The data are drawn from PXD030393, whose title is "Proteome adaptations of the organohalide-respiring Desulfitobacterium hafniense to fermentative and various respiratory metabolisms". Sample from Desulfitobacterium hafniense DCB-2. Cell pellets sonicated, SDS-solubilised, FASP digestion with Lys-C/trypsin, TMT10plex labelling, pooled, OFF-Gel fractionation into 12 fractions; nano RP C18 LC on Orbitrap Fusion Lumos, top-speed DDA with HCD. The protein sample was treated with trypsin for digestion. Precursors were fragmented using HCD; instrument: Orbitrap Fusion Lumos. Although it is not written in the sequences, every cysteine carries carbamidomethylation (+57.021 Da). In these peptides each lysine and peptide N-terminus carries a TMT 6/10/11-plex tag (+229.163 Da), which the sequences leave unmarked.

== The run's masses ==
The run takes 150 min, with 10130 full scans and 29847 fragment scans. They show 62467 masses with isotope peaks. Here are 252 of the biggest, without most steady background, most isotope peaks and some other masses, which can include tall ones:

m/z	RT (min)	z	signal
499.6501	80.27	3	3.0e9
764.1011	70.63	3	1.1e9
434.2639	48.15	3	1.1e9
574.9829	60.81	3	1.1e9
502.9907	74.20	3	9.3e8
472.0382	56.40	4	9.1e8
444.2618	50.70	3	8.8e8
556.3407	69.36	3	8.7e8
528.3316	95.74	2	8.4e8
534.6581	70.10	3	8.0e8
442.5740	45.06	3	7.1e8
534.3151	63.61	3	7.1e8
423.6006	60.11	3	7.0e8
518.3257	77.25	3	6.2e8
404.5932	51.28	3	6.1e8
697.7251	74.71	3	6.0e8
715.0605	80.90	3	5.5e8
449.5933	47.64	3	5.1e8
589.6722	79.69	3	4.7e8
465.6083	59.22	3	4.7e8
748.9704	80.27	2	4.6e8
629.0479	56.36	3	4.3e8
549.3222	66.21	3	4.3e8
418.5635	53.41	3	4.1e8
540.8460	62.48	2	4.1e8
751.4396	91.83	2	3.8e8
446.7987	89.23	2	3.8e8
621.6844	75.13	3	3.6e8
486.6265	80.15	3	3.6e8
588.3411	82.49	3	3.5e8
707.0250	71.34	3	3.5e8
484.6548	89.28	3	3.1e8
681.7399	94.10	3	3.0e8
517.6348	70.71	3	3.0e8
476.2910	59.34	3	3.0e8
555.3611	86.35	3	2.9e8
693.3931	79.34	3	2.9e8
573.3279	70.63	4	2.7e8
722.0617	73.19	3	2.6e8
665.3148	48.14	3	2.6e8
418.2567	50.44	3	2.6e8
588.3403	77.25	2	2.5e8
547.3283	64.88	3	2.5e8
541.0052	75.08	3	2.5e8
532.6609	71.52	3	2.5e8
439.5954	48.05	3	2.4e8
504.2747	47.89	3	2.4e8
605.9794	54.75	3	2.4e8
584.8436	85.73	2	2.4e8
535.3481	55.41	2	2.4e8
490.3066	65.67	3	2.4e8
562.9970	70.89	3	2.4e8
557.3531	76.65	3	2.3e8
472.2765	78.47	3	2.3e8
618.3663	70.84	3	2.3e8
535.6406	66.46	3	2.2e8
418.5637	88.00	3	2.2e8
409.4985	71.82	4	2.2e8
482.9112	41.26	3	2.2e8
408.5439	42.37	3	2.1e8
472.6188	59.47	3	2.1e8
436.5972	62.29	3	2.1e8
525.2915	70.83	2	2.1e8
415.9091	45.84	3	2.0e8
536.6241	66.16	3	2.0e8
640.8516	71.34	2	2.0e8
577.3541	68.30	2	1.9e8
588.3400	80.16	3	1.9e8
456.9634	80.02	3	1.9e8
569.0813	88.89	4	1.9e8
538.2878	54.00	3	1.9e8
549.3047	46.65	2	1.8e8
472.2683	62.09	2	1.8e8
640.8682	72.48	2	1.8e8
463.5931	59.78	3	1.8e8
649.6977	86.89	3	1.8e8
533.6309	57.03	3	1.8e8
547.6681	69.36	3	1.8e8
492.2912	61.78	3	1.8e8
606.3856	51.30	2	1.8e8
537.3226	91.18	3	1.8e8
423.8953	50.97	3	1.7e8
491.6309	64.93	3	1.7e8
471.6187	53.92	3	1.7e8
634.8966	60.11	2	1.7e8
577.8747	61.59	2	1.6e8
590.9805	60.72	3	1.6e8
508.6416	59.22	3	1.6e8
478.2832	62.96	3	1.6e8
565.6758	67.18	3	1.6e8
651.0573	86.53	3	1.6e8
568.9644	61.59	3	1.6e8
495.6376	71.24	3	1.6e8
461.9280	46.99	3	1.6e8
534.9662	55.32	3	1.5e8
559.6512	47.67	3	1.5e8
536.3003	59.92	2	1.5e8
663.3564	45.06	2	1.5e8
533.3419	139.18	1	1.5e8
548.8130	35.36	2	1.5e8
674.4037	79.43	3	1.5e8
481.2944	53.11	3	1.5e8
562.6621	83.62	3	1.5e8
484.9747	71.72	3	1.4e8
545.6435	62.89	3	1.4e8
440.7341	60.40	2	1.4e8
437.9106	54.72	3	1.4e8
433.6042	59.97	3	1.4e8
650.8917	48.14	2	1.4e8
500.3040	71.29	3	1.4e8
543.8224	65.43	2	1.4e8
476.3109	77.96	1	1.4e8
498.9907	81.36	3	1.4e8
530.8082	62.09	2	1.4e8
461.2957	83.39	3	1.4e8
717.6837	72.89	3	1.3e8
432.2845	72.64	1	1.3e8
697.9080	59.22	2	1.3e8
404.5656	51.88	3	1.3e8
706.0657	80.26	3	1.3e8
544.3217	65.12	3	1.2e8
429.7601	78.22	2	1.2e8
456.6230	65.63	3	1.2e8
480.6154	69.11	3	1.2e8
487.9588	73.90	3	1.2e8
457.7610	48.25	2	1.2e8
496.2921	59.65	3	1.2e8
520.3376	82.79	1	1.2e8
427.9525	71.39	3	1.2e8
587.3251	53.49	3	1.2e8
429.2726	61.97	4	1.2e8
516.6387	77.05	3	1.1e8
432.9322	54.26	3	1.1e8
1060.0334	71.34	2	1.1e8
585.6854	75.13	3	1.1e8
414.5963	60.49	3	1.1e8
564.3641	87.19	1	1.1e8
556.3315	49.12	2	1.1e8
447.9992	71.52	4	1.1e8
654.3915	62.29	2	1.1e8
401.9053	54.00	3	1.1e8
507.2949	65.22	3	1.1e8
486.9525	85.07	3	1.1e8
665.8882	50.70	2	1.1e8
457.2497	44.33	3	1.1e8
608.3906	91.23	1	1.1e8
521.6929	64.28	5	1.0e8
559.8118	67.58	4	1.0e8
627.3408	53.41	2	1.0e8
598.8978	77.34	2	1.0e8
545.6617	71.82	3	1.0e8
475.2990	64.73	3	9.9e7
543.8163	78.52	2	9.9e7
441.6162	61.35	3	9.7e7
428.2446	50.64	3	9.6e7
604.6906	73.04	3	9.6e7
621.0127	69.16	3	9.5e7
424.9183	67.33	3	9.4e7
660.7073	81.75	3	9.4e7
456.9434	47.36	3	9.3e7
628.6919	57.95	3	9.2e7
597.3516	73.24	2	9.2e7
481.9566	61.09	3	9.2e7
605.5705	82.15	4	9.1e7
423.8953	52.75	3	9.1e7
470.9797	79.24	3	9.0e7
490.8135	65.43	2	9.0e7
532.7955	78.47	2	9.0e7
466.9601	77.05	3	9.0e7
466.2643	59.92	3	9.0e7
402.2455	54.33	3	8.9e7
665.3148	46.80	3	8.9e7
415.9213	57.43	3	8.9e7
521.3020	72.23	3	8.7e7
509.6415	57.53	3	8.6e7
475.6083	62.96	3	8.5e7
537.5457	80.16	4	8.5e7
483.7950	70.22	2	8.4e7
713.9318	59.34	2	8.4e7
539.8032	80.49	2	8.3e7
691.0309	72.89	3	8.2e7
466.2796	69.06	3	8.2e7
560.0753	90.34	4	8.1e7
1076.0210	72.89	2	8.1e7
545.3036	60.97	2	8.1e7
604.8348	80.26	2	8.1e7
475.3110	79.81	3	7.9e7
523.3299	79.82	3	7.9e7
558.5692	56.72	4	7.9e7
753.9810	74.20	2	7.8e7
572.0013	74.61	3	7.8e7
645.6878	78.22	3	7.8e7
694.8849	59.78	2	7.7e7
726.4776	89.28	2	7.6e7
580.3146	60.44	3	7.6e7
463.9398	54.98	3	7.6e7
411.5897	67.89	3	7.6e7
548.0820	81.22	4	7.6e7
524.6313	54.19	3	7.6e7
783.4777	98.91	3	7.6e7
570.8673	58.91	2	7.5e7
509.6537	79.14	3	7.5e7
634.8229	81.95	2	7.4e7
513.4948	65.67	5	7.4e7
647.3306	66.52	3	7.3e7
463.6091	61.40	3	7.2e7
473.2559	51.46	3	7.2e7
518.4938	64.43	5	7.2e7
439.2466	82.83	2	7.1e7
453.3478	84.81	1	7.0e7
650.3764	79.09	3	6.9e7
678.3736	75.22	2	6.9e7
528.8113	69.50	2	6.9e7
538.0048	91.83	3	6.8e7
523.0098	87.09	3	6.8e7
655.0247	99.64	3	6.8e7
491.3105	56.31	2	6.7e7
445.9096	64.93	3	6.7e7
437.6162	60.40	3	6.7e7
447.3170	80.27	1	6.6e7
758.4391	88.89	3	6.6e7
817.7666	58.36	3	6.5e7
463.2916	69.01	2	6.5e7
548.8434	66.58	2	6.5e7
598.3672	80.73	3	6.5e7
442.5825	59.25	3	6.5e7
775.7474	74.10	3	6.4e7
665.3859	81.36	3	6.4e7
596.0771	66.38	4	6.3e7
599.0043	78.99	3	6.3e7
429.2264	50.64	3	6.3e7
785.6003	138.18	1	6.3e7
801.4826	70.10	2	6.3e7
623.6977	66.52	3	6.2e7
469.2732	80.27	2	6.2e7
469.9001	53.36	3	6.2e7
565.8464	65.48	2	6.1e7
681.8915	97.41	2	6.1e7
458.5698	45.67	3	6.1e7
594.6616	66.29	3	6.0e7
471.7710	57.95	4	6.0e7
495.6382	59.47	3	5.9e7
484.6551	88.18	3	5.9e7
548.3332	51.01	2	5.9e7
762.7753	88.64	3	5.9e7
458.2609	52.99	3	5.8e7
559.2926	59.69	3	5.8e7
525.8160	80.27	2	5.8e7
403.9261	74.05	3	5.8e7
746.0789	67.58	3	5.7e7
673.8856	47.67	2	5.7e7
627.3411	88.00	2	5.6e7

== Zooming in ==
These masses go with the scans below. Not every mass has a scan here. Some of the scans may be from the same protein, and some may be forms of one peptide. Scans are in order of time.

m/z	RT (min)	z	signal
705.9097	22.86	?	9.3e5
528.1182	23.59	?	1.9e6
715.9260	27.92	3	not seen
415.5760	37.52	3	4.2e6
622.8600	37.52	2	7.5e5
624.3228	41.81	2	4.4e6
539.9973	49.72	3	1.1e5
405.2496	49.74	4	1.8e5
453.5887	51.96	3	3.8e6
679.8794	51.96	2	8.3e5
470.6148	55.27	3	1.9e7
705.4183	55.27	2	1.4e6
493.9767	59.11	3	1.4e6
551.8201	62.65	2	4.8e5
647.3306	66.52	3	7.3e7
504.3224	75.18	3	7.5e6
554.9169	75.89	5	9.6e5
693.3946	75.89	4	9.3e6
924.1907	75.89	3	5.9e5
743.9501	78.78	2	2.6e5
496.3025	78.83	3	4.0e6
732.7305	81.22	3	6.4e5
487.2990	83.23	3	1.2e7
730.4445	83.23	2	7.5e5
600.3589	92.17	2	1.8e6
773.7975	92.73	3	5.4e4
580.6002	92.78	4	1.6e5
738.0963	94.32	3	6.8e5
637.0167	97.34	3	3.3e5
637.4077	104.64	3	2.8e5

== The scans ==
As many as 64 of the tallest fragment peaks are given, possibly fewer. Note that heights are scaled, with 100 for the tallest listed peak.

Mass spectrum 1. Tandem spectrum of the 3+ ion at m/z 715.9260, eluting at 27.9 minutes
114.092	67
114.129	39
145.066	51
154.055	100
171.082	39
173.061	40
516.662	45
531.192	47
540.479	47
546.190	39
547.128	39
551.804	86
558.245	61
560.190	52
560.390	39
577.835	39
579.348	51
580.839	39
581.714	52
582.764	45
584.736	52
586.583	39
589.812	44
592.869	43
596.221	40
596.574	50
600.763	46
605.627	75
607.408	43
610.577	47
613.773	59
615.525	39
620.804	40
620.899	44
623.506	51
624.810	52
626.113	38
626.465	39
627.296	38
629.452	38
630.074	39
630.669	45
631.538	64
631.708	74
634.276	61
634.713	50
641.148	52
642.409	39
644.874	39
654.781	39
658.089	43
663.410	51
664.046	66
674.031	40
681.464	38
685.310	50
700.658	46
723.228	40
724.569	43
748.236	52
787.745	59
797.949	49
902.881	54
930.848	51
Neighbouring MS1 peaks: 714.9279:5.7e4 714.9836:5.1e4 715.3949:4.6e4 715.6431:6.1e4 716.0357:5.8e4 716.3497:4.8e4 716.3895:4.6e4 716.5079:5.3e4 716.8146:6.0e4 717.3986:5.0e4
Likeliest peptide: unknown

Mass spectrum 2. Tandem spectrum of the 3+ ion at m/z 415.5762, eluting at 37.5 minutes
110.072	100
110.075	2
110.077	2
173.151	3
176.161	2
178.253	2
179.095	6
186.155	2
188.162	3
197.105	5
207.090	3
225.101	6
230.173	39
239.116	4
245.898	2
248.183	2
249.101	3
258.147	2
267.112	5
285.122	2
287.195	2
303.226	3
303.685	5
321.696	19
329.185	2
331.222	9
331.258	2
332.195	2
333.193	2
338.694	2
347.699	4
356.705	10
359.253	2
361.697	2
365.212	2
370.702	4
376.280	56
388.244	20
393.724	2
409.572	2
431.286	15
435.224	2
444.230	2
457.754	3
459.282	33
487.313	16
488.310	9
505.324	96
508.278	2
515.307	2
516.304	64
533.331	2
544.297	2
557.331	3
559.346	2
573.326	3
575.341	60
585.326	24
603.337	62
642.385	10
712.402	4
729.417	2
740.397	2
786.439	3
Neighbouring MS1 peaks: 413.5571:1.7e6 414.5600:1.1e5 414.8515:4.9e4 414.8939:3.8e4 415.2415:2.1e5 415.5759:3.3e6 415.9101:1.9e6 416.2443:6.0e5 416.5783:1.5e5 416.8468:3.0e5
Likeliest peptide: TGAGSHEK [very high]
From: Cytochrome c-type biogenesis protein CcsB (Dhaf_3357, B8G2M5)
Peaks accounted for: immonium H (110.072); int SH-CO (197.105); int SH-H2O (207.090); int SH (225.101); cleaved tag (230.173); int HE-CO (239.116); int HE-H2O (249.101); int HE (267.112); a1+ (303.226); y3++ (321.696); b1+ (331.222); y1-NH3+ (359.253); b6-H2O++ (361.697); y4++ (365.212); b6++ (370.702); y1+ (376.280); b2+ (388.244); y5++ (393.724); p-H2O+++ (409.572); a3+ (431.286); b7++ (435.224); y7++ (457.754); b3+ (459.282); y2-H2O+ (487.313); a4+ (488.310); y2+ (505.324); b4+ (516.304); a5+ (575.341); b5-H2O+ (585.326); b5+ (603.337); y3+ (642.385); a6+ (712.402); y4+ (729.417); b6+ (740.397); y5+ (786.439)

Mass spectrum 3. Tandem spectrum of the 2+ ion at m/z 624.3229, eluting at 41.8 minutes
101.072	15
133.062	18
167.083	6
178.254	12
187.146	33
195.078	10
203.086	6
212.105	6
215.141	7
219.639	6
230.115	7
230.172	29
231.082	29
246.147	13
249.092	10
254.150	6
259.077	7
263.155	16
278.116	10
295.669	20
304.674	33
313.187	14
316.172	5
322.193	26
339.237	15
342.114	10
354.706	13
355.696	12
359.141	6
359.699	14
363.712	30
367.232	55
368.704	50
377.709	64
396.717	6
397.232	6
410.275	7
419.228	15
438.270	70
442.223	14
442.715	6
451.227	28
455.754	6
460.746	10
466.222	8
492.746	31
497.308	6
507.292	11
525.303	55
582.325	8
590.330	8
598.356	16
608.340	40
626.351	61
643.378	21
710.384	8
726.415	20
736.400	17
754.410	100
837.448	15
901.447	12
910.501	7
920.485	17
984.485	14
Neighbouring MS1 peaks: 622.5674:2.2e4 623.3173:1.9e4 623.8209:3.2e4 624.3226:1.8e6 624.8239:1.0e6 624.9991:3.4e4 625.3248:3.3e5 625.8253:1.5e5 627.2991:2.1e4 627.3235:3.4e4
Likeliest peptide: HASTQM[+15.9949]TIN [very high]
From: Peptidase U32 (Dhaf_0229, B8G0M8)
Peaks accounted for: immonium Q (101.072); y1+ (133.062); int TI-CO (187.146); int TQ-H2O (212.105); int TI (215.141); int TQ (230.115); cleaved tag (230.172); int M[+15.9949]T-H2O (231.082); y2+ (246.147); int M[+15.9949]T (249.092); b4-H2O++ (304.674); a1+ (339.237); b1+ (367.232); b5-H2O++ (368.704); b5++ (377.709); a2+ (410.275); b2+ (438.270); b6-H2O++ (442.223); b6-NH3++ (442.715); b6++ (451.227); b7-H2O++ (492.746); a3+ (497.308); b3-H2O+ (507.292); b3+ (525.303); a4+ (598.356); b4-H2O+ (608.340); b4+ (626.351); a5+ (726.415); b5-H2O+ (736.400); b5+ (754.410); b6-CH4SO+ (837.448); b6+ (901.447); b7-H2O+ (984.485)

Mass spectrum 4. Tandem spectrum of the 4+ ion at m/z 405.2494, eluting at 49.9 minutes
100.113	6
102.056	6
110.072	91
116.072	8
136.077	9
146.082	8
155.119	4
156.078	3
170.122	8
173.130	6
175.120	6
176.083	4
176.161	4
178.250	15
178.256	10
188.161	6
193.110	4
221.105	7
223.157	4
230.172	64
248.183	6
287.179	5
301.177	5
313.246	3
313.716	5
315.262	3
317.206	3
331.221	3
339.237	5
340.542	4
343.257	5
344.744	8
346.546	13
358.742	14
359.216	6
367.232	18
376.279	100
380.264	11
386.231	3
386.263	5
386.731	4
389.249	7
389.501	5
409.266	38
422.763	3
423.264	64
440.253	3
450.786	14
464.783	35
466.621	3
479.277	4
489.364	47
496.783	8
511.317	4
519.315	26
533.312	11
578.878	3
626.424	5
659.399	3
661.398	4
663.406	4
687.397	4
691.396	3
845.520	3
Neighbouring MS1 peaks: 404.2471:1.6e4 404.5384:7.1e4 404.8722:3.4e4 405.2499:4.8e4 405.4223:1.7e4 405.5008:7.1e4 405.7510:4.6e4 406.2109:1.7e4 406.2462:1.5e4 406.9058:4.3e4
Likeliest peptide: EKEM[+15.9949]HIK [very high]
From: Diguanylate cyclase/phosphodiesterase with PAS/PAC sensor(S) (Dhaf_2313, B8FTB0)
Peaks accounted for: immonium E (102.056); immonium H (110.072); cleaved tag (230.172); y3++ (313.716); a1+ (331.221); b2++ (358.742); b1+ (359.216); y1+ (376.279); p-CH4SO++++ (389.249); p-CH4SO++++ isotope (389.501); b3++ (423.264); y2+ (489.364); b4++ (496.783); y3+ (626.424); b3+ (845.520)

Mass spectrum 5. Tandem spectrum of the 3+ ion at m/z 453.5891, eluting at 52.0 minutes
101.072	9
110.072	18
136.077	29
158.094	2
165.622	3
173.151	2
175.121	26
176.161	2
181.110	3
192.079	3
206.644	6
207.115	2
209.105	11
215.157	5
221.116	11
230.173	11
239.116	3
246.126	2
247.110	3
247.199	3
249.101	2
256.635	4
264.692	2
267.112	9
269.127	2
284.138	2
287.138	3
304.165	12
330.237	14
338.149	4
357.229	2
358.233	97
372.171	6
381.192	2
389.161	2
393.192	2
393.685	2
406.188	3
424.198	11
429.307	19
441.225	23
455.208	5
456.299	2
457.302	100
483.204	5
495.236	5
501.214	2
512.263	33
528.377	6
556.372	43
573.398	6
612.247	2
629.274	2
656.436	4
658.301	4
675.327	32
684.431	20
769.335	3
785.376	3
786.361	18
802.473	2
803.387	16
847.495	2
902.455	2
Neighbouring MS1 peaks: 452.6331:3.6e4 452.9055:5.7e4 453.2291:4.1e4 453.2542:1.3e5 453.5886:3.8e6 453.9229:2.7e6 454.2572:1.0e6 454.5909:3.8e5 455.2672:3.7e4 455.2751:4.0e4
Likeliest peptide: QVVQYAHER [very high]
From: Peptidase U32 (Dhaf_0229, B8G0M8)
Peaks accounted for: immonium Q (101.072); immonium H (110.072); immonium Y (136.077); y1-NH3+ (158.094); y1+ (175.121); int AH-CO (181.110); int AH (209.105); y3++ (221.116); cleaved tag (230.173); int HE-CO (239.116); int HE-H2O (249.101); y4++ (256.635); int HE (267.112); y2-NH3+ (287.138); y2+ (304.165); a1+ (330.237); int AHE (338.149); b1+ (358.233); int YAH (372.171); y6-H2O++ (393.192); y6-NH3++ (393.685); y3-NH3+ (424.198); a2+ (429.307); y3+ (441.225); b2+ (457.302); y4-NH3+ (495.236); int YAHE (501.214); y4+ (512.263); a3+ (528.377); b3+ (556.372); a4+ (656.436); y5-NH3+ (658.301); y5+ (675.327); b4+ (684.431); y6-H2O+ (785.376); y6-NH3+ (786.361); y6+ (803.387); b5+ (847.495); y7+ (902.455)

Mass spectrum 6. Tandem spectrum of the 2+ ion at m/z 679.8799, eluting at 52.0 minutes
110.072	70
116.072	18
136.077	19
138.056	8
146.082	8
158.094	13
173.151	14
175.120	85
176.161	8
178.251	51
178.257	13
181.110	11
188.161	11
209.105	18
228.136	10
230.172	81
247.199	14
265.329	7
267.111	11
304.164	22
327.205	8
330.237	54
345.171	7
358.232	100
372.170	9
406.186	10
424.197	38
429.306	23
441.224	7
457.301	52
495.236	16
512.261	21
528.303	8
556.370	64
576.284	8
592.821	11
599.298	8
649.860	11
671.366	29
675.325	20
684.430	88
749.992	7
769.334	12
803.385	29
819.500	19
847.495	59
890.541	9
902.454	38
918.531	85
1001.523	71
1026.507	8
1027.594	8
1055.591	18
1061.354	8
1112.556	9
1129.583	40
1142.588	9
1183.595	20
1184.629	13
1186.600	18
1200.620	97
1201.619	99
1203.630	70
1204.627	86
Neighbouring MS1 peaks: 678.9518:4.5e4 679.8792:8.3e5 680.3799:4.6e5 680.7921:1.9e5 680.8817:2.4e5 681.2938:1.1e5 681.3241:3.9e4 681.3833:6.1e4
Same neutral mass as scan 5, at another charge and at about the same time. The peaks in common include that scan's b5+, y1+, y2+, y3+, y4+, y5+, y6+ and y7+.
Likeliest peptide: QVVQYAHER [very high]
From: Peptidase U32 (Dhaf_0229, B8G0M8)
Peaks accounted for: immonium H (110.072); immonium Y (136.077); y1-NH3+ (158.094); y1+ (175.120); int AH-CO (181.110); int AH (209.105); int VQ (228.136); cleaved tag (230.172); int HE (267.111); y2+ (304.164); int VVQ (327.205); a1+ (330.237); b1+ (358.232); int YAH (372.170); y3-NH3+ (424.197); a2+ (429.306); y3+ (441.224); b2+ (457.301); y4-NH3+ (495.236); y4+ (512.261); b7++ (528.303); b3+ (556.370); b8++ (592.821); p-NH3++ (671.366); y5+ (675.325); b4+ (684.430); y6+ (803.385); a5+ (819.500); b5+ (847.495); a6+ (890.541); y7+ (902.454); b6+ (918.531); y8+ (1001.523); a7+ (1027.594); b7+ (1055.591); b8+ (1184.629)

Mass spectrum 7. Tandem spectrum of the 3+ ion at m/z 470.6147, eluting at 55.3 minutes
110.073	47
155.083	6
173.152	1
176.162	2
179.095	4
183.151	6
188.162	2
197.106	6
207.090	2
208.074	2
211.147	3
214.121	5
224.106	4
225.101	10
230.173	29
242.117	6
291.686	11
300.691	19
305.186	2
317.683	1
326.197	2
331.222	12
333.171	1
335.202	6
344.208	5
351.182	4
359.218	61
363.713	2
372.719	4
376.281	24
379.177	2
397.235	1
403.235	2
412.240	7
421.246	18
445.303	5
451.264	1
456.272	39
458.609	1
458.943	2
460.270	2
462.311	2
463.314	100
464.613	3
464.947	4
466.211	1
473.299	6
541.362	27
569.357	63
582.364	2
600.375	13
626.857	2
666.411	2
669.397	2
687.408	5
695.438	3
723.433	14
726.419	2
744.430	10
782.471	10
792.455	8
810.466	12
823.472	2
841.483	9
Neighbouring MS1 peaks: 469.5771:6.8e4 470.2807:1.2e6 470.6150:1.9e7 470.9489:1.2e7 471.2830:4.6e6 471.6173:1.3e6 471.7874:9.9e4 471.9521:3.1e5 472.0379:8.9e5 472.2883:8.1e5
Likeliest peptide: EPLPGSHSK [very high]
From: Peptidase U32 (Dhaf_0229, B8G0M8)
Peaks accounted for: immonium H (110.073); int PG (155.083); int PL-CO (183.151); int SH-CO (197.106); int SH-H2O (207.090); int PL (211.147); int PGS-H2O (224.106); int SH (225.101); cleaved tag (230.173); int PGS (242.117); y3-H2O++ (291.686); y3++ (300.691); a1+ (331.222); y4-H2O++ (335.202); y4++ (344.208); b1+ (359.218); y5-H2O++ (363.713); y5++ (372.719); y1+ (376.281); int PGSH (379.177); y6-H2O++ (412.240); y6++ (421.246); y2-H2O+ (445.303); b2+ (456.272); y2+ (463.314); p-H2O+++ (464.613); p-H2O+++ isotope (464.947); int PGSHS (466.211); a3+ (541.362); b3+ (569.357); y3-H2O+ (582.364); y3+ (600.375); b4+ (666.411); y4-H2O+ (669.397); y4+ (687.408); a5+ (695.438); b5+ (723.433); y5-H2O+ (726.419); y5+ (744.430); a6+ (782.471); b6-H2O+ (792.455); b6+ (810.466); y6-H2O+ (823.472); y6+ (841.483)

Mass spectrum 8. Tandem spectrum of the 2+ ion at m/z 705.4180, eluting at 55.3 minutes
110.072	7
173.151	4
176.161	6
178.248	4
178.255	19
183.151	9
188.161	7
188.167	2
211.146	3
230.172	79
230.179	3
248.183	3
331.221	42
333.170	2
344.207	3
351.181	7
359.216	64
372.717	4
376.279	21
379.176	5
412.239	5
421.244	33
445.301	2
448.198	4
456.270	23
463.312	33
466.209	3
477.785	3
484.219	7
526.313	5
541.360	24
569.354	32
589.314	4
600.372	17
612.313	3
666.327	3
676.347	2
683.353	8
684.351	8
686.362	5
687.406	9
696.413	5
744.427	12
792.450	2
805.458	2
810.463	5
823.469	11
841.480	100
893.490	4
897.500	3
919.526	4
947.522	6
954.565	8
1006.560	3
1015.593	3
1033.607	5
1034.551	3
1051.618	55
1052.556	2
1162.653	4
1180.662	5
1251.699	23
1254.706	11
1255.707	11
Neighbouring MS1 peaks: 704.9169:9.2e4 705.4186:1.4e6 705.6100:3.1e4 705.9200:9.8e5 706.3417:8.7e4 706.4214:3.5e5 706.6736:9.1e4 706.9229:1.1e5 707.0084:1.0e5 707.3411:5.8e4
Same neutral mass as scan 7, at another charge and at about the same time. Recurring here: that scan's y2+, y3+, y4+, y4++, y5+, y5++, y6+ and y6++.
Likeliest peptide: EPLPGSHSK [very high]
From: Peptidase U32 (Dhaf_0229, B8G0M8)
Peaks accounted for: immonium H (110.072); int PL-CO (183.151); int PL (211.146); cleaved tag (230.172); a1+ (331.221); y4++ (344.207); b1+ (359.216); y5++ (372.717); y1+ (376.279); int PGSH (379.176); y6-H2O++ (412.239); y6++ (421.244); y2-H2O+ (445.301); b2+ (456.270); y2+ (463.312); int PGSHS (466.209); y7++ (477.785); y8++ (526.313); a3+ (541.360); b3+ (569.354); int PLPGSH (589.314); y3+ (600.372); y4+ (687.406); p-H2O++ (696.413); y5+ (744.427); b6-H2O+ (792.450); b6+ (810.463); y6-H2O+ (823.469); y6+ (841.480); a7+ (919.526); b7+ (947.522); y7+ (954.565); a8+ (1006.560); y8-H2O+ (1033.607); b8+ (1034.551); y8+ (1051.618)

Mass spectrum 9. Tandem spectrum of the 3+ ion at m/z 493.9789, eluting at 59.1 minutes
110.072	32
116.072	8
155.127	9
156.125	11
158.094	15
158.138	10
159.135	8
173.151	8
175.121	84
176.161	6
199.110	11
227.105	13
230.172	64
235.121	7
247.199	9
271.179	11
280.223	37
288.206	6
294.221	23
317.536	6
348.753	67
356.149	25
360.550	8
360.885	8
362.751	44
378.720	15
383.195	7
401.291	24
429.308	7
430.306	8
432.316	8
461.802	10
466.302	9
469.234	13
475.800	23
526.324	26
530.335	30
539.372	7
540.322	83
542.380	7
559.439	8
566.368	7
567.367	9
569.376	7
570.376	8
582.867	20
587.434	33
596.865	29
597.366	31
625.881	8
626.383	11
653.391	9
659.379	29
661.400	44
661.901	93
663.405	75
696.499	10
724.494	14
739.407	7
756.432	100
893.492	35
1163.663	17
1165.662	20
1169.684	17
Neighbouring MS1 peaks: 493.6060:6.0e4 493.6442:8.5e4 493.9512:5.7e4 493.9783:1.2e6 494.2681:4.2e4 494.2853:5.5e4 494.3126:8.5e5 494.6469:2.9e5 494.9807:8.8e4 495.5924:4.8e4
Likeliest peptide: KHPEELLR [very high]
From: Uroporphyrinogen decarboxylase (URO-D) domain-containing protein (Dhaf_1604, B8FPC8)
Peaks accounted for: immonium H (110.072); y1-NH3+ (158.094); y1+ (175.121); int PE-CO (199.110); int PE (227.105); cleaved tag (230.172); int HP (235.121); y2-NH3+ (271.179); y2+ (288.206); b1++ (294.221); int PEE (356.149); b2++ (362.751); y6++ (378.720); y3+ (401.291); int PEEL (469.234); b4++ (475.800); y4+ (530.335); b5++ (540.322); a1+ (559.439); b1+ (587.434); b6++ (596.865); b6++ isotope (597.366); y5+ (659.379); a2+ (696.499); b2+ (724.494); y6-NH3+ (739.407); y6+ (756.432); y7+ (893.492)

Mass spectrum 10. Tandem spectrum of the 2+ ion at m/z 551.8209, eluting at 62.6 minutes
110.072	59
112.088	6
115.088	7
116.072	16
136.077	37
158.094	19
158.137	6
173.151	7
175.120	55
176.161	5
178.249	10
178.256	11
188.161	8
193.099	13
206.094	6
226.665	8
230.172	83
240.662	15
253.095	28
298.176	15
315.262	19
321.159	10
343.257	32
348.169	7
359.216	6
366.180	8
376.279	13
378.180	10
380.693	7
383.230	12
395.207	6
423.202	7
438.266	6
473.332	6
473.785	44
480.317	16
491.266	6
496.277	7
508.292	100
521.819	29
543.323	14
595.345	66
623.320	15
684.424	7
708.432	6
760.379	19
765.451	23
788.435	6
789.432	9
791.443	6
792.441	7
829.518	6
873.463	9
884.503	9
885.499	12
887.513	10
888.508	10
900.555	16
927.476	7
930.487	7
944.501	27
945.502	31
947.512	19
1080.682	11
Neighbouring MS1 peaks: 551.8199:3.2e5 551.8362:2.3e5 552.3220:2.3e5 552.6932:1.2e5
Likeliest peptide: LHDLGYR [very high]
From: Diguanylate cyclase/phosphodiesterase with PAS/PAC sensor(S) (Dhaf_2313, B8FTB0)
Peaks accounted for: immonium H (110.072); immonium R-NH3 (112.088); immonium Y (136.077); y1-NH3+ (158.094); y1+ (175.120); cleaved tag (230.172); int HD (253.095); a1+ (315.262); y2-NH3+ (321.159); b1+ (343.257); int HDL (366.180); y3-NH3+ (378.180); y6++ (380.693); b5++ (383.230); y3+ (395.207); int HDLG (423.202); b2+ (480.317); y4-NH3+ (491.266); y4+ (508.292); b3+ (595.345); y5+ (623.320); b4+ (708.432); y6+ (760.379); b5+ (765.451)

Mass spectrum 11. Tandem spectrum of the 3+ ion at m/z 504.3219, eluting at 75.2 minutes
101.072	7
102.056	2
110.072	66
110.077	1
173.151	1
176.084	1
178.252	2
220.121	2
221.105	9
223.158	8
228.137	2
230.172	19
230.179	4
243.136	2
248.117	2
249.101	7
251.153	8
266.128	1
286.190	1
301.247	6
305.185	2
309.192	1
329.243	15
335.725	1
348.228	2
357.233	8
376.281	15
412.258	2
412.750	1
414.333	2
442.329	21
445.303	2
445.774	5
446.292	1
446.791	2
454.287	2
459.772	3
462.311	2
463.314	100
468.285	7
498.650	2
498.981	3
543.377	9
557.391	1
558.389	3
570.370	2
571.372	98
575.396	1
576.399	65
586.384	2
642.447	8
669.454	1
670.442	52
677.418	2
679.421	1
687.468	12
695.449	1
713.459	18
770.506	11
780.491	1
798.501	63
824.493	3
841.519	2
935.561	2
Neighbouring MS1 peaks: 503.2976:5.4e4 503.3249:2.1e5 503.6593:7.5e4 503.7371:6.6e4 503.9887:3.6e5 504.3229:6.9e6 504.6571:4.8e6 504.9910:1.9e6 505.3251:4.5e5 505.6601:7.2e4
Likeliest peptide: VIEVQHLSK [very high]
From: ABC transporter related (Dhaf_2298, B8FT95)
Peaks accounted for: immonium Q (101.072); immonium E (102.056); immonium H (110.072); y2-H2O++ (223.158); int VQ (228.137); cleaved tag (230.172); int IE (243.136); int HL (251.153); int QH (266.128); a1+ (301.247); b1+ (329.243); y4-H2O++ (348.228); y4++ (357.233); y1+ (376.281); y5-H2O++ (412.258); y5-NH3++ (412.750); a2+ (414.333); b2+ (442.329); y2-H2O+ (445.303); b6-NH3++ (459.772); y2+ (463.314); b6++ (468.285); p-NH3+++ (498.650); p-NH3+++ isotope (498.981); a3+ (543.377); y3-H2O+ (558.389); b3+ (571.372); y3+ (576.399); a4+ (642.447); b4+ (670.442); y4-H2O+ (695.449); y4+ (713.459); a5+ (770.506); b5-H2O+ (780.491); b5+ (798.501); y5-NH3+ (824.493); y5+ (841.519); b6+ (935.561)

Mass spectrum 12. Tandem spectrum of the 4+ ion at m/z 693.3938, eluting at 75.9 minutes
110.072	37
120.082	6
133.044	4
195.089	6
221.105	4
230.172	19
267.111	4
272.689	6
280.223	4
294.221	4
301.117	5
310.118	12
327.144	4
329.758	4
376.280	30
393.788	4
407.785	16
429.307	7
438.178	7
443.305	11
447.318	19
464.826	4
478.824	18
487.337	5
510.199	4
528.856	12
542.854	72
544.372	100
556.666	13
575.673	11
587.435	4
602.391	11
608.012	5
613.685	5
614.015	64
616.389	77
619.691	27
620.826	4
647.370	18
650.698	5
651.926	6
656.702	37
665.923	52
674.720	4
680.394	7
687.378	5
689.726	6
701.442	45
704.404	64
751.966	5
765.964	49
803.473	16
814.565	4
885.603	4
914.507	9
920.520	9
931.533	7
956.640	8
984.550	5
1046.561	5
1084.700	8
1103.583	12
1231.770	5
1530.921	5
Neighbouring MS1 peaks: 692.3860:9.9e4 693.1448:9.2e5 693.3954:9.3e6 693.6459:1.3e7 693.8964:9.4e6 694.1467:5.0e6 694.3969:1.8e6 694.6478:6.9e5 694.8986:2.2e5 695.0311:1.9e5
Likeliest peptide: KVQAAQFVAEHGDQVCPAK [very high]
From: Alkyl hydroperoxide reductase C (Dhaf_0476, B8FTZ4)
Peaks accounted for: immonium H (110.072); immonium F (120.082); immonium C(cam) (133.044); int HG (195.089); cleaved tag (230.172); int EH (267.111); y3++ (272.689); b1++ (294.221); int GDQ (301.117); int HGD (310.118); y1+ (376.280); b3++ (407.785); y2-H2O+ (429.307); int HGDQ (438.178); b4++ (443.305); y2+ (447.318); b5++ (478.824); b6++ (542.854); y3+ (544.372); b11+++ (556.666); b12+++ (575.673); b1+ (587.435); b13+++ (614.015); b7++ (616.389); y9++ (620.826); b14+++ (656.702); b8++ (665.923); y4-NH3+ (687.378); b15+++ (689.726); b9++ (701.442); y4+ (704.404); b10++ (765.964); y5+ (803.473); b3+ (814.565); b4+ (885.603); y6-NH3+ (914.507); b13++ (920.520); y6+ (931.533); b5+ (956.640); b14++ (984.550); y7+ (1046.561); b6+ (1084.700); y8+ (1103.583); b7+ (1231.770); b10+ (1530.921)

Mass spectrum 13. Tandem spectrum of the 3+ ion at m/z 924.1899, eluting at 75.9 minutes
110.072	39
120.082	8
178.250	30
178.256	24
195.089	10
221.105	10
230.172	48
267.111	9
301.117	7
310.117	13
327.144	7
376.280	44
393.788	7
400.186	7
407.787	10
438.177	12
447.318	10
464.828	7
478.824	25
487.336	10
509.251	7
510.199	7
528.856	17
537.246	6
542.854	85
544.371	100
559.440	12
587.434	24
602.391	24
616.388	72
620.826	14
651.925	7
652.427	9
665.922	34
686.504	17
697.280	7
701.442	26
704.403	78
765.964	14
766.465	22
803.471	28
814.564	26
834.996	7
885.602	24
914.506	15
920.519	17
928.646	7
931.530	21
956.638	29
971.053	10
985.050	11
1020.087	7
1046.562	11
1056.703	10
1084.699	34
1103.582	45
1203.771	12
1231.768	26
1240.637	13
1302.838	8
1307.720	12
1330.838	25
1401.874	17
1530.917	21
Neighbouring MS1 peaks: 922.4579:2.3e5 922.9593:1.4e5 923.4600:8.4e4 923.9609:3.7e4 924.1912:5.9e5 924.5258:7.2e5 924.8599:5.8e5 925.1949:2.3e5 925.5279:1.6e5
The same neutral mass as scan 12, in a different charge state and at about the same time. Recurring here: that scan's y2+, y3+, y4+, y5+, y6+, y7+, y8+ and y9++.
Likeliest peptide: KVQAAQFVAEHGDQVCPAK [very high]
From: Alkyl hydroperoxide reductase C (Dhaf_0476, B8FTZ4)
Peaks accounted for: immonium H (110.072); immonium F (120.082); int HG (195.089); cleaved tag (230.172); int EH (267.111); int GDQ (301.117); int HGD (310.117); y1+ (376.280); int GDQV (400.186); b3++ (407.787); int HGDQ (438.177); y2+ (447.318); b5++ (478.824); b6++ (542.854); y3+ (544.371); a1+ (559.440); b1+ (587.434); b7++ (616.388); y9++ (620.826); b8++ (665.922); b2+ (686.504); b9++ (701.442); y4+ (704.403); b10++ (765.964); b10++ isotope (766.465); y5+ (803.471); b3+ (814.564); b4+ (885.602); y6-NH3+ (914.506); b13++ (920.519); a5+ (928.646); y6+ (931.530); b5+ (956.638); y7+ (1046.562); a6+ (1056.703); b6+ (1084.699); y8+ (1103.582); a7+ (1203.771); b7+ (1231.768); y9+ (1240.637); a8+ (1302.838); b8+ (1330.838); b9+ (1401.874); b10+ (1530.917)

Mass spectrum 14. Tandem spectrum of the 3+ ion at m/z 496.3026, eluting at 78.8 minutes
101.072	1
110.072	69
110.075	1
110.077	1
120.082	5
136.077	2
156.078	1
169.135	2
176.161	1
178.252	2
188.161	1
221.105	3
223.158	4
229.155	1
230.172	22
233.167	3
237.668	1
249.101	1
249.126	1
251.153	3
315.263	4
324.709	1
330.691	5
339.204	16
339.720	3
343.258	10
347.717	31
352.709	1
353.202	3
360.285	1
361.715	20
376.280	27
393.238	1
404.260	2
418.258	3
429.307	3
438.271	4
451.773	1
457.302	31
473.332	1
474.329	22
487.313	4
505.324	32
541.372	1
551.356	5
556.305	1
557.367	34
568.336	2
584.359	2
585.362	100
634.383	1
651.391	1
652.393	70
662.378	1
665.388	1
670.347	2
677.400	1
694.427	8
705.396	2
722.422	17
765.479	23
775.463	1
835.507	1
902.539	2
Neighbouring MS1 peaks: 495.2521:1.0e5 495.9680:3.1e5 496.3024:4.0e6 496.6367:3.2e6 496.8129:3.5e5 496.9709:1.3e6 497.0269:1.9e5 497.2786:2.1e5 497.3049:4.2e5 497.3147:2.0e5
Likeliest peptide: LNQHLFEK [very high]
From: Diguanylate cyclase/phosphodiesterase with PAS/PAC sensor(S) (Dhaf_2313, B8FTB0)
Peaks accounted for: immonium Q (101.072); immonium H (110.072); immonium F (120.082); int HL-CO (223.158); cleaved tag (230.172); int HL (251.153); a1+ (315.263); b1+ (343.258); b4-H2O++ (352.709); b4-NH3++ (353.202); b4++ (361.715); y1+ (376.280); b5++ (418.258); a2+ (429.307); y5++ (451.773); b2+ (457.302); y2-H2O+ (487.313); y2+ (505.324); a3+ (557.367); b3-NH3+ (568.336); b3+ (585.362); y3-H2O+ (634.383); y3+ (652.393); a4+ (694.427); b4-NH3+ (705.396); b4+ (722.422); y4+ (765.479); b5+ (835.507); y5+ (902.539)

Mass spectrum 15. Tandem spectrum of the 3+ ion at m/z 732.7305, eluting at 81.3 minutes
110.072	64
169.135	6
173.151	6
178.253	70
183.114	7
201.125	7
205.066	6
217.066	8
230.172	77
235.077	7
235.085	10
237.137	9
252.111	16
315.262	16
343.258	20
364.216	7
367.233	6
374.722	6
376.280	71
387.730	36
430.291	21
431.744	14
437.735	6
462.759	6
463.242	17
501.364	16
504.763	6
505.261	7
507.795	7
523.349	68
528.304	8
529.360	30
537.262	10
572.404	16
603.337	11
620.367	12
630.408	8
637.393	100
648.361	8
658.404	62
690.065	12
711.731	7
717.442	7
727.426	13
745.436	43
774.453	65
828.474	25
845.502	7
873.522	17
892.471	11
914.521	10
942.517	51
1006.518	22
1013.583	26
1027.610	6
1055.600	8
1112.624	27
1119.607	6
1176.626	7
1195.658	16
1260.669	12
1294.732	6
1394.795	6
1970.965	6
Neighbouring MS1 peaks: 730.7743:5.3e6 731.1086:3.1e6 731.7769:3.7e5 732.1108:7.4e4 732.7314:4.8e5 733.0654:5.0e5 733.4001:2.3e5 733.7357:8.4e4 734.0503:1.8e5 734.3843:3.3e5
Likeliest peptide: LSVESM[+15.9949]NIGM[+15.9949]VHNFK [very high]
From: Choline trimethylamine-lyase (cutC, B8G0G3)
Peaks accounted for: immonium H (110.072); int GM[+15.9949] (205.066); int SM[+15.9949]-H2O (217.066); cleaved tag (230.172); int SM[+15.9949] (235.077); int VH (237.137); int HN (252.111); a1+ (315.262); b1+ (343.258); y1+ (376.280); y4++ (387.730); b2+ (430.291); a3+ (501.364); y2+ (523.349); b3+ (529.360); y3-NH3+ (620.367); a4+ (630.408); y3+ (637.393); b4+ (658.404); a5+ (717.442); b5-H2O+ (727.426); b5+ (745.436); y4+ (774.453); b6-CH4SO+ (828.474); y5+ (873.522); b6+ (892.471); b7-CH4SO+ (942.517); b7+ (1006.518); y7-CH4SO+ (1013.583); b8-CH4SO+ (1055.600); b9-CH4SO+ (1112.624); b8+ (1119.607); b9+ (1176.626)

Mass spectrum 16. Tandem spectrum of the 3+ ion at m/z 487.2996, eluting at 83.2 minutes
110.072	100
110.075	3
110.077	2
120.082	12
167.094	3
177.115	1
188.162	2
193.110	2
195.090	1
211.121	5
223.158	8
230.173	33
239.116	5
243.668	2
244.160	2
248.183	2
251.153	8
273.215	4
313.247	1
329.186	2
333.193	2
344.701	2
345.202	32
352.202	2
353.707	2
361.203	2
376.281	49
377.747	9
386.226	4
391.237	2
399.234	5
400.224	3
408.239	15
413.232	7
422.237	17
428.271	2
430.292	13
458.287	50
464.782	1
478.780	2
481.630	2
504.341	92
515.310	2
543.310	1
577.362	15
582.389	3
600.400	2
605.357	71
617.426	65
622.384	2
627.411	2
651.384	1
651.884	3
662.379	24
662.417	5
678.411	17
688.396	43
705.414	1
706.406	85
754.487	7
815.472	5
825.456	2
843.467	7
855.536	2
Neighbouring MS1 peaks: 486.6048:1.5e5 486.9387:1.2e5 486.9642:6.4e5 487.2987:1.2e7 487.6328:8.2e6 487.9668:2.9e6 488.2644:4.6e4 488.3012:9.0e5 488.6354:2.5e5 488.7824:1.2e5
Likeliest peptide: DLFTHLQK [very high]
From: ABC transporter related (Dhaf_2528, B8FUE1)
Peaks accounted for: immonium H (110.072); immonium F (120.082); int TH-CO (211.121); int HL-CO (223.158); cleaved tag (230.173); int TH (239.116); y2-NH3++ (244.160); int HL (251.153); b1+ (345.202); int THL (352.202); y1+ (376.281); y4++ (377.747); b5-H2O++ (413.232); b5++ (422.237); y5++ (428.271); a2+ (430.292); b2+ (458.287); b6++ (478.780); p-NH3+++ (481.630); y2+ (504.341); a3+ (577.362); y3-NH3+ (600.400); b3+ (605.357); y3+ (617.426); a4+ (678.411); b4-H2O+ (688.396); b4+ (706.406); y4+ (754.487); a5+ (815.472); b5-H2O+ (825.456); b5+ (843.467); y5+ (855.536)

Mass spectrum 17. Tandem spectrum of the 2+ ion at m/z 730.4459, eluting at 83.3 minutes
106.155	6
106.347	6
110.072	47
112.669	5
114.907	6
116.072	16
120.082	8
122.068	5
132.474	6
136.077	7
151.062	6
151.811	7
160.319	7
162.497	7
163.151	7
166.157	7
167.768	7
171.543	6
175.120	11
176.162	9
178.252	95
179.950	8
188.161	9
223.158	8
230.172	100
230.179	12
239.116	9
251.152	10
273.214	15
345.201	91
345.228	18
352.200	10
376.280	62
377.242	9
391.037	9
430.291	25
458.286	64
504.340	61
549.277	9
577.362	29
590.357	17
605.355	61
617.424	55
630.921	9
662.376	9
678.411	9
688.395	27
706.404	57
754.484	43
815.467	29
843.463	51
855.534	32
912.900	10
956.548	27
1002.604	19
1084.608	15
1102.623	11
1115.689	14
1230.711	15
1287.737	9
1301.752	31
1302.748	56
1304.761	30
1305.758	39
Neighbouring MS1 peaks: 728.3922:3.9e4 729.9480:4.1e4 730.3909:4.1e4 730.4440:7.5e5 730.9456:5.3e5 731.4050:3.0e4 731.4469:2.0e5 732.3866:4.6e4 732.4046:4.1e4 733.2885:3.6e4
The same neutral mass as scan 16, at another charge and at about the same time. Recurring here: scan 16's b3+, b4+, b5+, y1+, y2+, y3+, y4+ and y5+.
Likeliest peptide: DLFTHLQK [very high]
From: ABC transporter related (Dhaf_2528, B8FUE1)
Peaks accounted for: immonium H (110.072); immonium F (120.082); int HL-CO (223.158); cleaved tag (230.172); int TH (239.116); int HL (251.152); b1+ (345.201); int THL (352.200); y1+ (376.280); a2+ (430.291); b2+ (458.286); y2+ (504.340); a3+ (577.362); b3+ (605.355); y3+ (617.424); a4+ (678.411); b4-H2O+ (688.395); b4+ (706.404); y4+ (754.484); a5+ (815.467); b5+ (843.463); y5+ (855.534); b6+ (956.548); y6+ (1002.604); b7+ (1084.608); y7+ (1115.689)

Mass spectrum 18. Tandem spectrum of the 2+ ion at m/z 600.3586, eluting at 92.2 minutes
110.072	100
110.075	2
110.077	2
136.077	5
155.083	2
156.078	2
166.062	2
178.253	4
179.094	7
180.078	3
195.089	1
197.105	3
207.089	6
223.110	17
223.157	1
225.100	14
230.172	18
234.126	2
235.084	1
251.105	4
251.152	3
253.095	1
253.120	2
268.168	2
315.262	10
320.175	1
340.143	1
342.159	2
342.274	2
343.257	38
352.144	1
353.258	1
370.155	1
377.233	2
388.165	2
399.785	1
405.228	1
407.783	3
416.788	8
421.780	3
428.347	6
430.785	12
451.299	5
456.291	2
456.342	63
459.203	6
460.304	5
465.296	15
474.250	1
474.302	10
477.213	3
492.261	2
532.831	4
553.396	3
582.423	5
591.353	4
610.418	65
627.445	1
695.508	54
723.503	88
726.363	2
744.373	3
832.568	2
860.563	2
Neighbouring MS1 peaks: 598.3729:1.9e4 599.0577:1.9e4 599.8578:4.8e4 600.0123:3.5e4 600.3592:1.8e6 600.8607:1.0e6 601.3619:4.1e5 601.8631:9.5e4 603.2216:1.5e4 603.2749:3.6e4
Likeliest peptide: LLPGLHSYA [very high]
From: Cytochrome c-type biogenesis protein CcsB (Dhaf_3357, B8G2M5)
Peaks accounted for: immonium H (110.072); immonium Y (136.077); int PG (155.083); int HS-CO (197.105); int HS-H2O (207.089); int SY-CO (223.110); int LH-CO (223.157); int HS (225.100); cleaved tag (230.172); int SY (251.105); int LH (251.152); y2+ (253.120); int LPG (268.168); a1+ (315.262); b1+ (343.257); int HSY-H2O (370.155); int HSY (388.165); int PGLH (405.228); b6-H2O++ (421.780); a2+ (428.347); b6++ (430.785); b2+ (456.342); y4-H2O+ (459.203); b7-H2O++ (465.296); b7++ (474.302); y4+ (477.213); int PGLHS (492.261); b3+ (553.396); a4+ (582.423); p-H2O++ (591.353); b4+ (610.418); a5+ (695.508); b5+ (723.503); y7-H2O+ (726.363); y7+ (744.373); a6+ (832.568); b6+ (860.563)

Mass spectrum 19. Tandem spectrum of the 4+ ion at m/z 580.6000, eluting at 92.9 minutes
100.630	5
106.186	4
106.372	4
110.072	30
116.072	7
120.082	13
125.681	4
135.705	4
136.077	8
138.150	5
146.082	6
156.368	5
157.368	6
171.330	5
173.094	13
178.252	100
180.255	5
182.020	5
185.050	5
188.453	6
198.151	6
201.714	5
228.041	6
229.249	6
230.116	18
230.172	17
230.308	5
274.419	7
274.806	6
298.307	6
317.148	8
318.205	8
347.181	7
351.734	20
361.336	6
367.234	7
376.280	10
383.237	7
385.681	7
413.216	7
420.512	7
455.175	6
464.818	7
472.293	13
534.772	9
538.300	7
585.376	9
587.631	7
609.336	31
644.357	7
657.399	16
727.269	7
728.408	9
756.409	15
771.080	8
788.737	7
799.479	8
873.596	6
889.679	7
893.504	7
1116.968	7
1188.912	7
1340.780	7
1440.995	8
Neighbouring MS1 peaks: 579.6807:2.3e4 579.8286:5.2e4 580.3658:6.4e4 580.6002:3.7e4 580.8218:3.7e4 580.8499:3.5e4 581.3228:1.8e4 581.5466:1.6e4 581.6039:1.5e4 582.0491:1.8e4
Likeliest peptide: KDLLAEANLGNHLLSPR [high]
From: Peptidase U32 (Dhaf_0229, B8G0M8)
Peaks accounted for: immonium H (110.072); cleaved tag (230.172); b2++ (351.734); b4++ (464.818); y4+ (472.293); y5+ (585.376); b8++ (657.399); b11++ (799.479); y8+ (893.504)

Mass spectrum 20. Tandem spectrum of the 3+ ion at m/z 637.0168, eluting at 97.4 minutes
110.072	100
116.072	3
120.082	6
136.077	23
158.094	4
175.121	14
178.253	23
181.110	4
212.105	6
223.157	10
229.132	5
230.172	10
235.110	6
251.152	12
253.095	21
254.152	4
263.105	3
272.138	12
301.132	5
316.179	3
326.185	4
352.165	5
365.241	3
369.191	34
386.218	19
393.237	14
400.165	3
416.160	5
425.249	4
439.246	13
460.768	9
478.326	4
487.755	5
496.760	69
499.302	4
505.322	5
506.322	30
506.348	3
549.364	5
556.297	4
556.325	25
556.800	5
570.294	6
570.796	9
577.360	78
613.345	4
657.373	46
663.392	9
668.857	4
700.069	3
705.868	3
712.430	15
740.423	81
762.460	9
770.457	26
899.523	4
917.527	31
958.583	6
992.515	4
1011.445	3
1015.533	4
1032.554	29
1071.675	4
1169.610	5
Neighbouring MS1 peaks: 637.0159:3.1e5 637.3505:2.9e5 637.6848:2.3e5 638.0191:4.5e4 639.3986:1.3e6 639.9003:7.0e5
Likeliest peptide: YLAYHDFLTGLPNR [very high]
From: Diguanylate cyclase/phosphodiesterase with PAS/PAC sensor(S) (Dhaf_2313, B8FTB0)
Peaks accounted for: immonium H (110.072); immonium F (120.082); immonium Y (136.077); y1-NH3+ (158.094); y1+ (175.121); int PN (212.105); cleaved tag (230.172); int AY (235.110); int HD (253.095); int DF (263.105); y2-NH3+ (272.138); int YH (301.132); a1+ (365.241); y3-NH3+ (369.191); y3+ (386.218); b1+ (393.237); int HDF (400.165); int YHD (416.160); b5++ (439.246); a2+ (478.326); b6-H2O++ (487.755); b6++ (496.760); y4+ (499.302); b2+ (506.322); a3+ (549.364); y5+ (556.325); b7++ (570.294); b3+ (577.360); y6+ (657.373); b10++ (705.868); a4+ (712.430); b4+ (740.423); y7+ (770.457); y8-H2O+ (899.523); y8+ (917.527); b6+ (992.515); y9-NH3+ (1015.533); y9+ (1032.554); y10+ (1169.610)

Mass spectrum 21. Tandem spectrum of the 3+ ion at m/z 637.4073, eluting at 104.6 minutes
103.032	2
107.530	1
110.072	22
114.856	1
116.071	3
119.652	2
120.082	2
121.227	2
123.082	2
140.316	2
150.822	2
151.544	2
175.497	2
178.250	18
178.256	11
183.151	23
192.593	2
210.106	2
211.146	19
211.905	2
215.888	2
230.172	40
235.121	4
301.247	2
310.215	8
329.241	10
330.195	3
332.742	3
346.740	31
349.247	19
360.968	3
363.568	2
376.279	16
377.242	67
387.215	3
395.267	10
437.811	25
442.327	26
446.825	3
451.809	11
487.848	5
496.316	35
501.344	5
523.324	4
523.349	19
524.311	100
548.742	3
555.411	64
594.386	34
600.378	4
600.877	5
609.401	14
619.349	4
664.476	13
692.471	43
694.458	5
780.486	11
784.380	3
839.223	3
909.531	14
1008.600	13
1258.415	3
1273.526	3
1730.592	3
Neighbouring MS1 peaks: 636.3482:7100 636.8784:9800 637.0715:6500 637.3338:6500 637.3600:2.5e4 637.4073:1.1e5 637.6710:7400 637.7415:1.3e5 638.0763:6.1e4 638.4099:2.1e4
Likeliest peptide: VLLHPLVESVAFK [very high]
From: Polypeptide-transport-associated domain protein FtsQ-type (Dhaf_4059, B8FT53)
Peaks accounted for: immonium H (110.072); immonium F (120.082); int PL-CO (183.151); int PL (211.146); cleaved tag (230.172); int HP (235.121); a1+ (301.247); int PLV (310.215); b1+ (329.241); b4++ (346.740); y1+ (376.279); b5++ (395.267); b2+ (442.327); b6++ (451.809); b7++ (501.344); y2+ (523.349); b3+ (555.411); y3+ (594.386); b9-H2O++ (600.378); b9-H2O++ isotope (600.877); a4+ (664.476); b4+ (692.471); y5+ (780.486); y6+ (909.531); y7+ (1008.600)

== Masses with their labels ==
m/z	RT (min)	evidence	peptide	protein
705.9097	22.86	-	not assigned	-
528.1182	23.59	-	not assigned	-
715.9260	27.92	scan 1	not assigned	-
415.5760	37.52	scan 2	TGAGSHEK	Cytochrome c-type biogenesis protein CcsB (B8G2M5)
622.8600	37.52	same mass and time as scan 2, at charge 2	TGAGSHEK	Cytochrome c-type biogenesis protein CcsB (B8G2M5)
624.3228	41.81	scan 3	HASTQM[+15.9949]TIN	Peptidase U32 (B8G0M8)
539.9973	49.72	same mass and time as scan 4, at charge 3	EKEM[+15.9949]HIK	Diguanylate cyclase/phosphodiesterase with PAS/PAC sensor(S) (B8FTB0)
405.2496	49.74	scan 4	EKEM[+15.9949]HIK	Diguanylate cyclase/phosphodiesterase with PAS/PAC sensor(S) (B8FTB0)
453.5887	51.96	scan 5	QVVQYAHER	Peptidase U32 (B8G0M8)
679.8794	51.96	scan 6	QVVQYAHER	Peptidase U32 (B8G0M8)
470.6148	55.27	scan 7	EPLPGSHSK	Peptidase U32 (B8G0M8)
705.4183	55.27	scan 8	EPLPGSHSK	Peptidase U32 (B8G0M8)
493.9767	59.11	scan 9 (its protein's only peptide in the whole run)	KHPEELLR	Uroporphyrinogen decarboxylase (URO-D) domain-containing protein (B8FPC8) (rests on one peptide)
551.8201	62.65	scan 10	LHDLGYR	Diguanylate cyclase/phosphodiesterase with PAS/PAC sensor(S) (B8FTB0)
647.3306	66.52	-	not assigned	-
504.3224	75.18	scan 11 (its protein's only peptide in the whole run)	VIEVQHLSK	ABC transporter related (B8FT95) (rests on one peptide)
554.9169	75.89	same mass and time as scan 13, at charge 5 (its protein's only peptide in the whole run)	KVQAAQFVAEHGDQVCPAK	Alkyl hydroperoxide reductase C (B8FTZ4) (rests on one peptide)
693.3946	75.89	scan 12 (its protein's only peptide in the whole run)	KVQAAQFVAEHGDQVCPAK	Alkyl hydroperoxide reductase C (B8FTZ4) (rests on one peptide)
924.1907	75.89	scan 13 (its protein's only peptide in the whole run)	KVQAAQFVAEHGDQVCPAK	Alkyl hydroperoxide reductase C (B8FTZ4) (rests on one peptide)
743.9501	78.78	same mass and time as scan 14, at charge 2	LNQHLFEK	Diguanylate cyclase/phosphodiesterase with PAS/PAC sensor(S) (B8FTB0)
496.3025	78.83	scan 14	LNQHLFEK	Diguanylate cyclase/phosphodiesterase with PAS/PAC sensor(S) (B8FTB0)
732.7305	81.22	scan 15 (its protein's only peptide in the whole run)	LSVESM[+15.9949]NIGM[+15.9949]VHNFK	cutC (rests on one peptide)
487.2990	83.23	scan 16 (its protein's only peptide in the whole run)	DLFTHLQK	ABC transporter related (B8FUE1) (rests on one peptide)
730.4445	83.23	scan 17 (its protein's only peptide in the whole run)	DLFTHLQK	ABC transporter related (B8FUE1) (rests on one peptide)
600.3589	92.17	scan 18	LLPGLHSYA	Cytochrome c-type biogenesis protein CcsB (B8G2M5)
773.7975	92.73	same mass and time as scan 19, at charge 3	KDLLAEANLGNHLLSPR	Peptidase U32 (B8G0M8)
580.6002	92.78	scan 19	KDLLAEANLGNHLLSPR	Peptidase U32 (B8G0M8)
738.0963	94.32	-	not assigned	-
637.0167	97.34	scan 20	YLAYHDFLTGLPNR	Diguanylate cyclase/phosphodiesterase with PAS/PAC sensor(S) (B8FTB0)
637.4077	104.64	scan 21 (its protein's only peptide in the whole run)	VLLHPLVESVAFK	Polypeptide-transport-associated domain protein FtsQ-type (B8FT53) (rests on one peptide)

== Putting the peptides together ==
- Scans 2 and 18: 2 peptides of Cytochrome c-type biogenesis protein CcsB (Dhaf_3357, B8G2M5). These scans cover residues 165-172 and 276-284 of its 284 residues.
- Scans 3, 5, 6, 7, 8 and 19: 4 peptides of Peptidase U32 (Dhaf_0229, B8G0M8). These scans cover residues 58-66, 122-130, 216-232 and 559-567 of its 872 residues.
- Scans 4, 10, 14 and 20: 4 peptides of Diguanylate cyclase/phosphodiesterase with PAS/PAC sensor(S) (Dhaf_2313, B8FTB0). These scans cover residues 490-497, 546-566 and 806-812 of its 981 residues.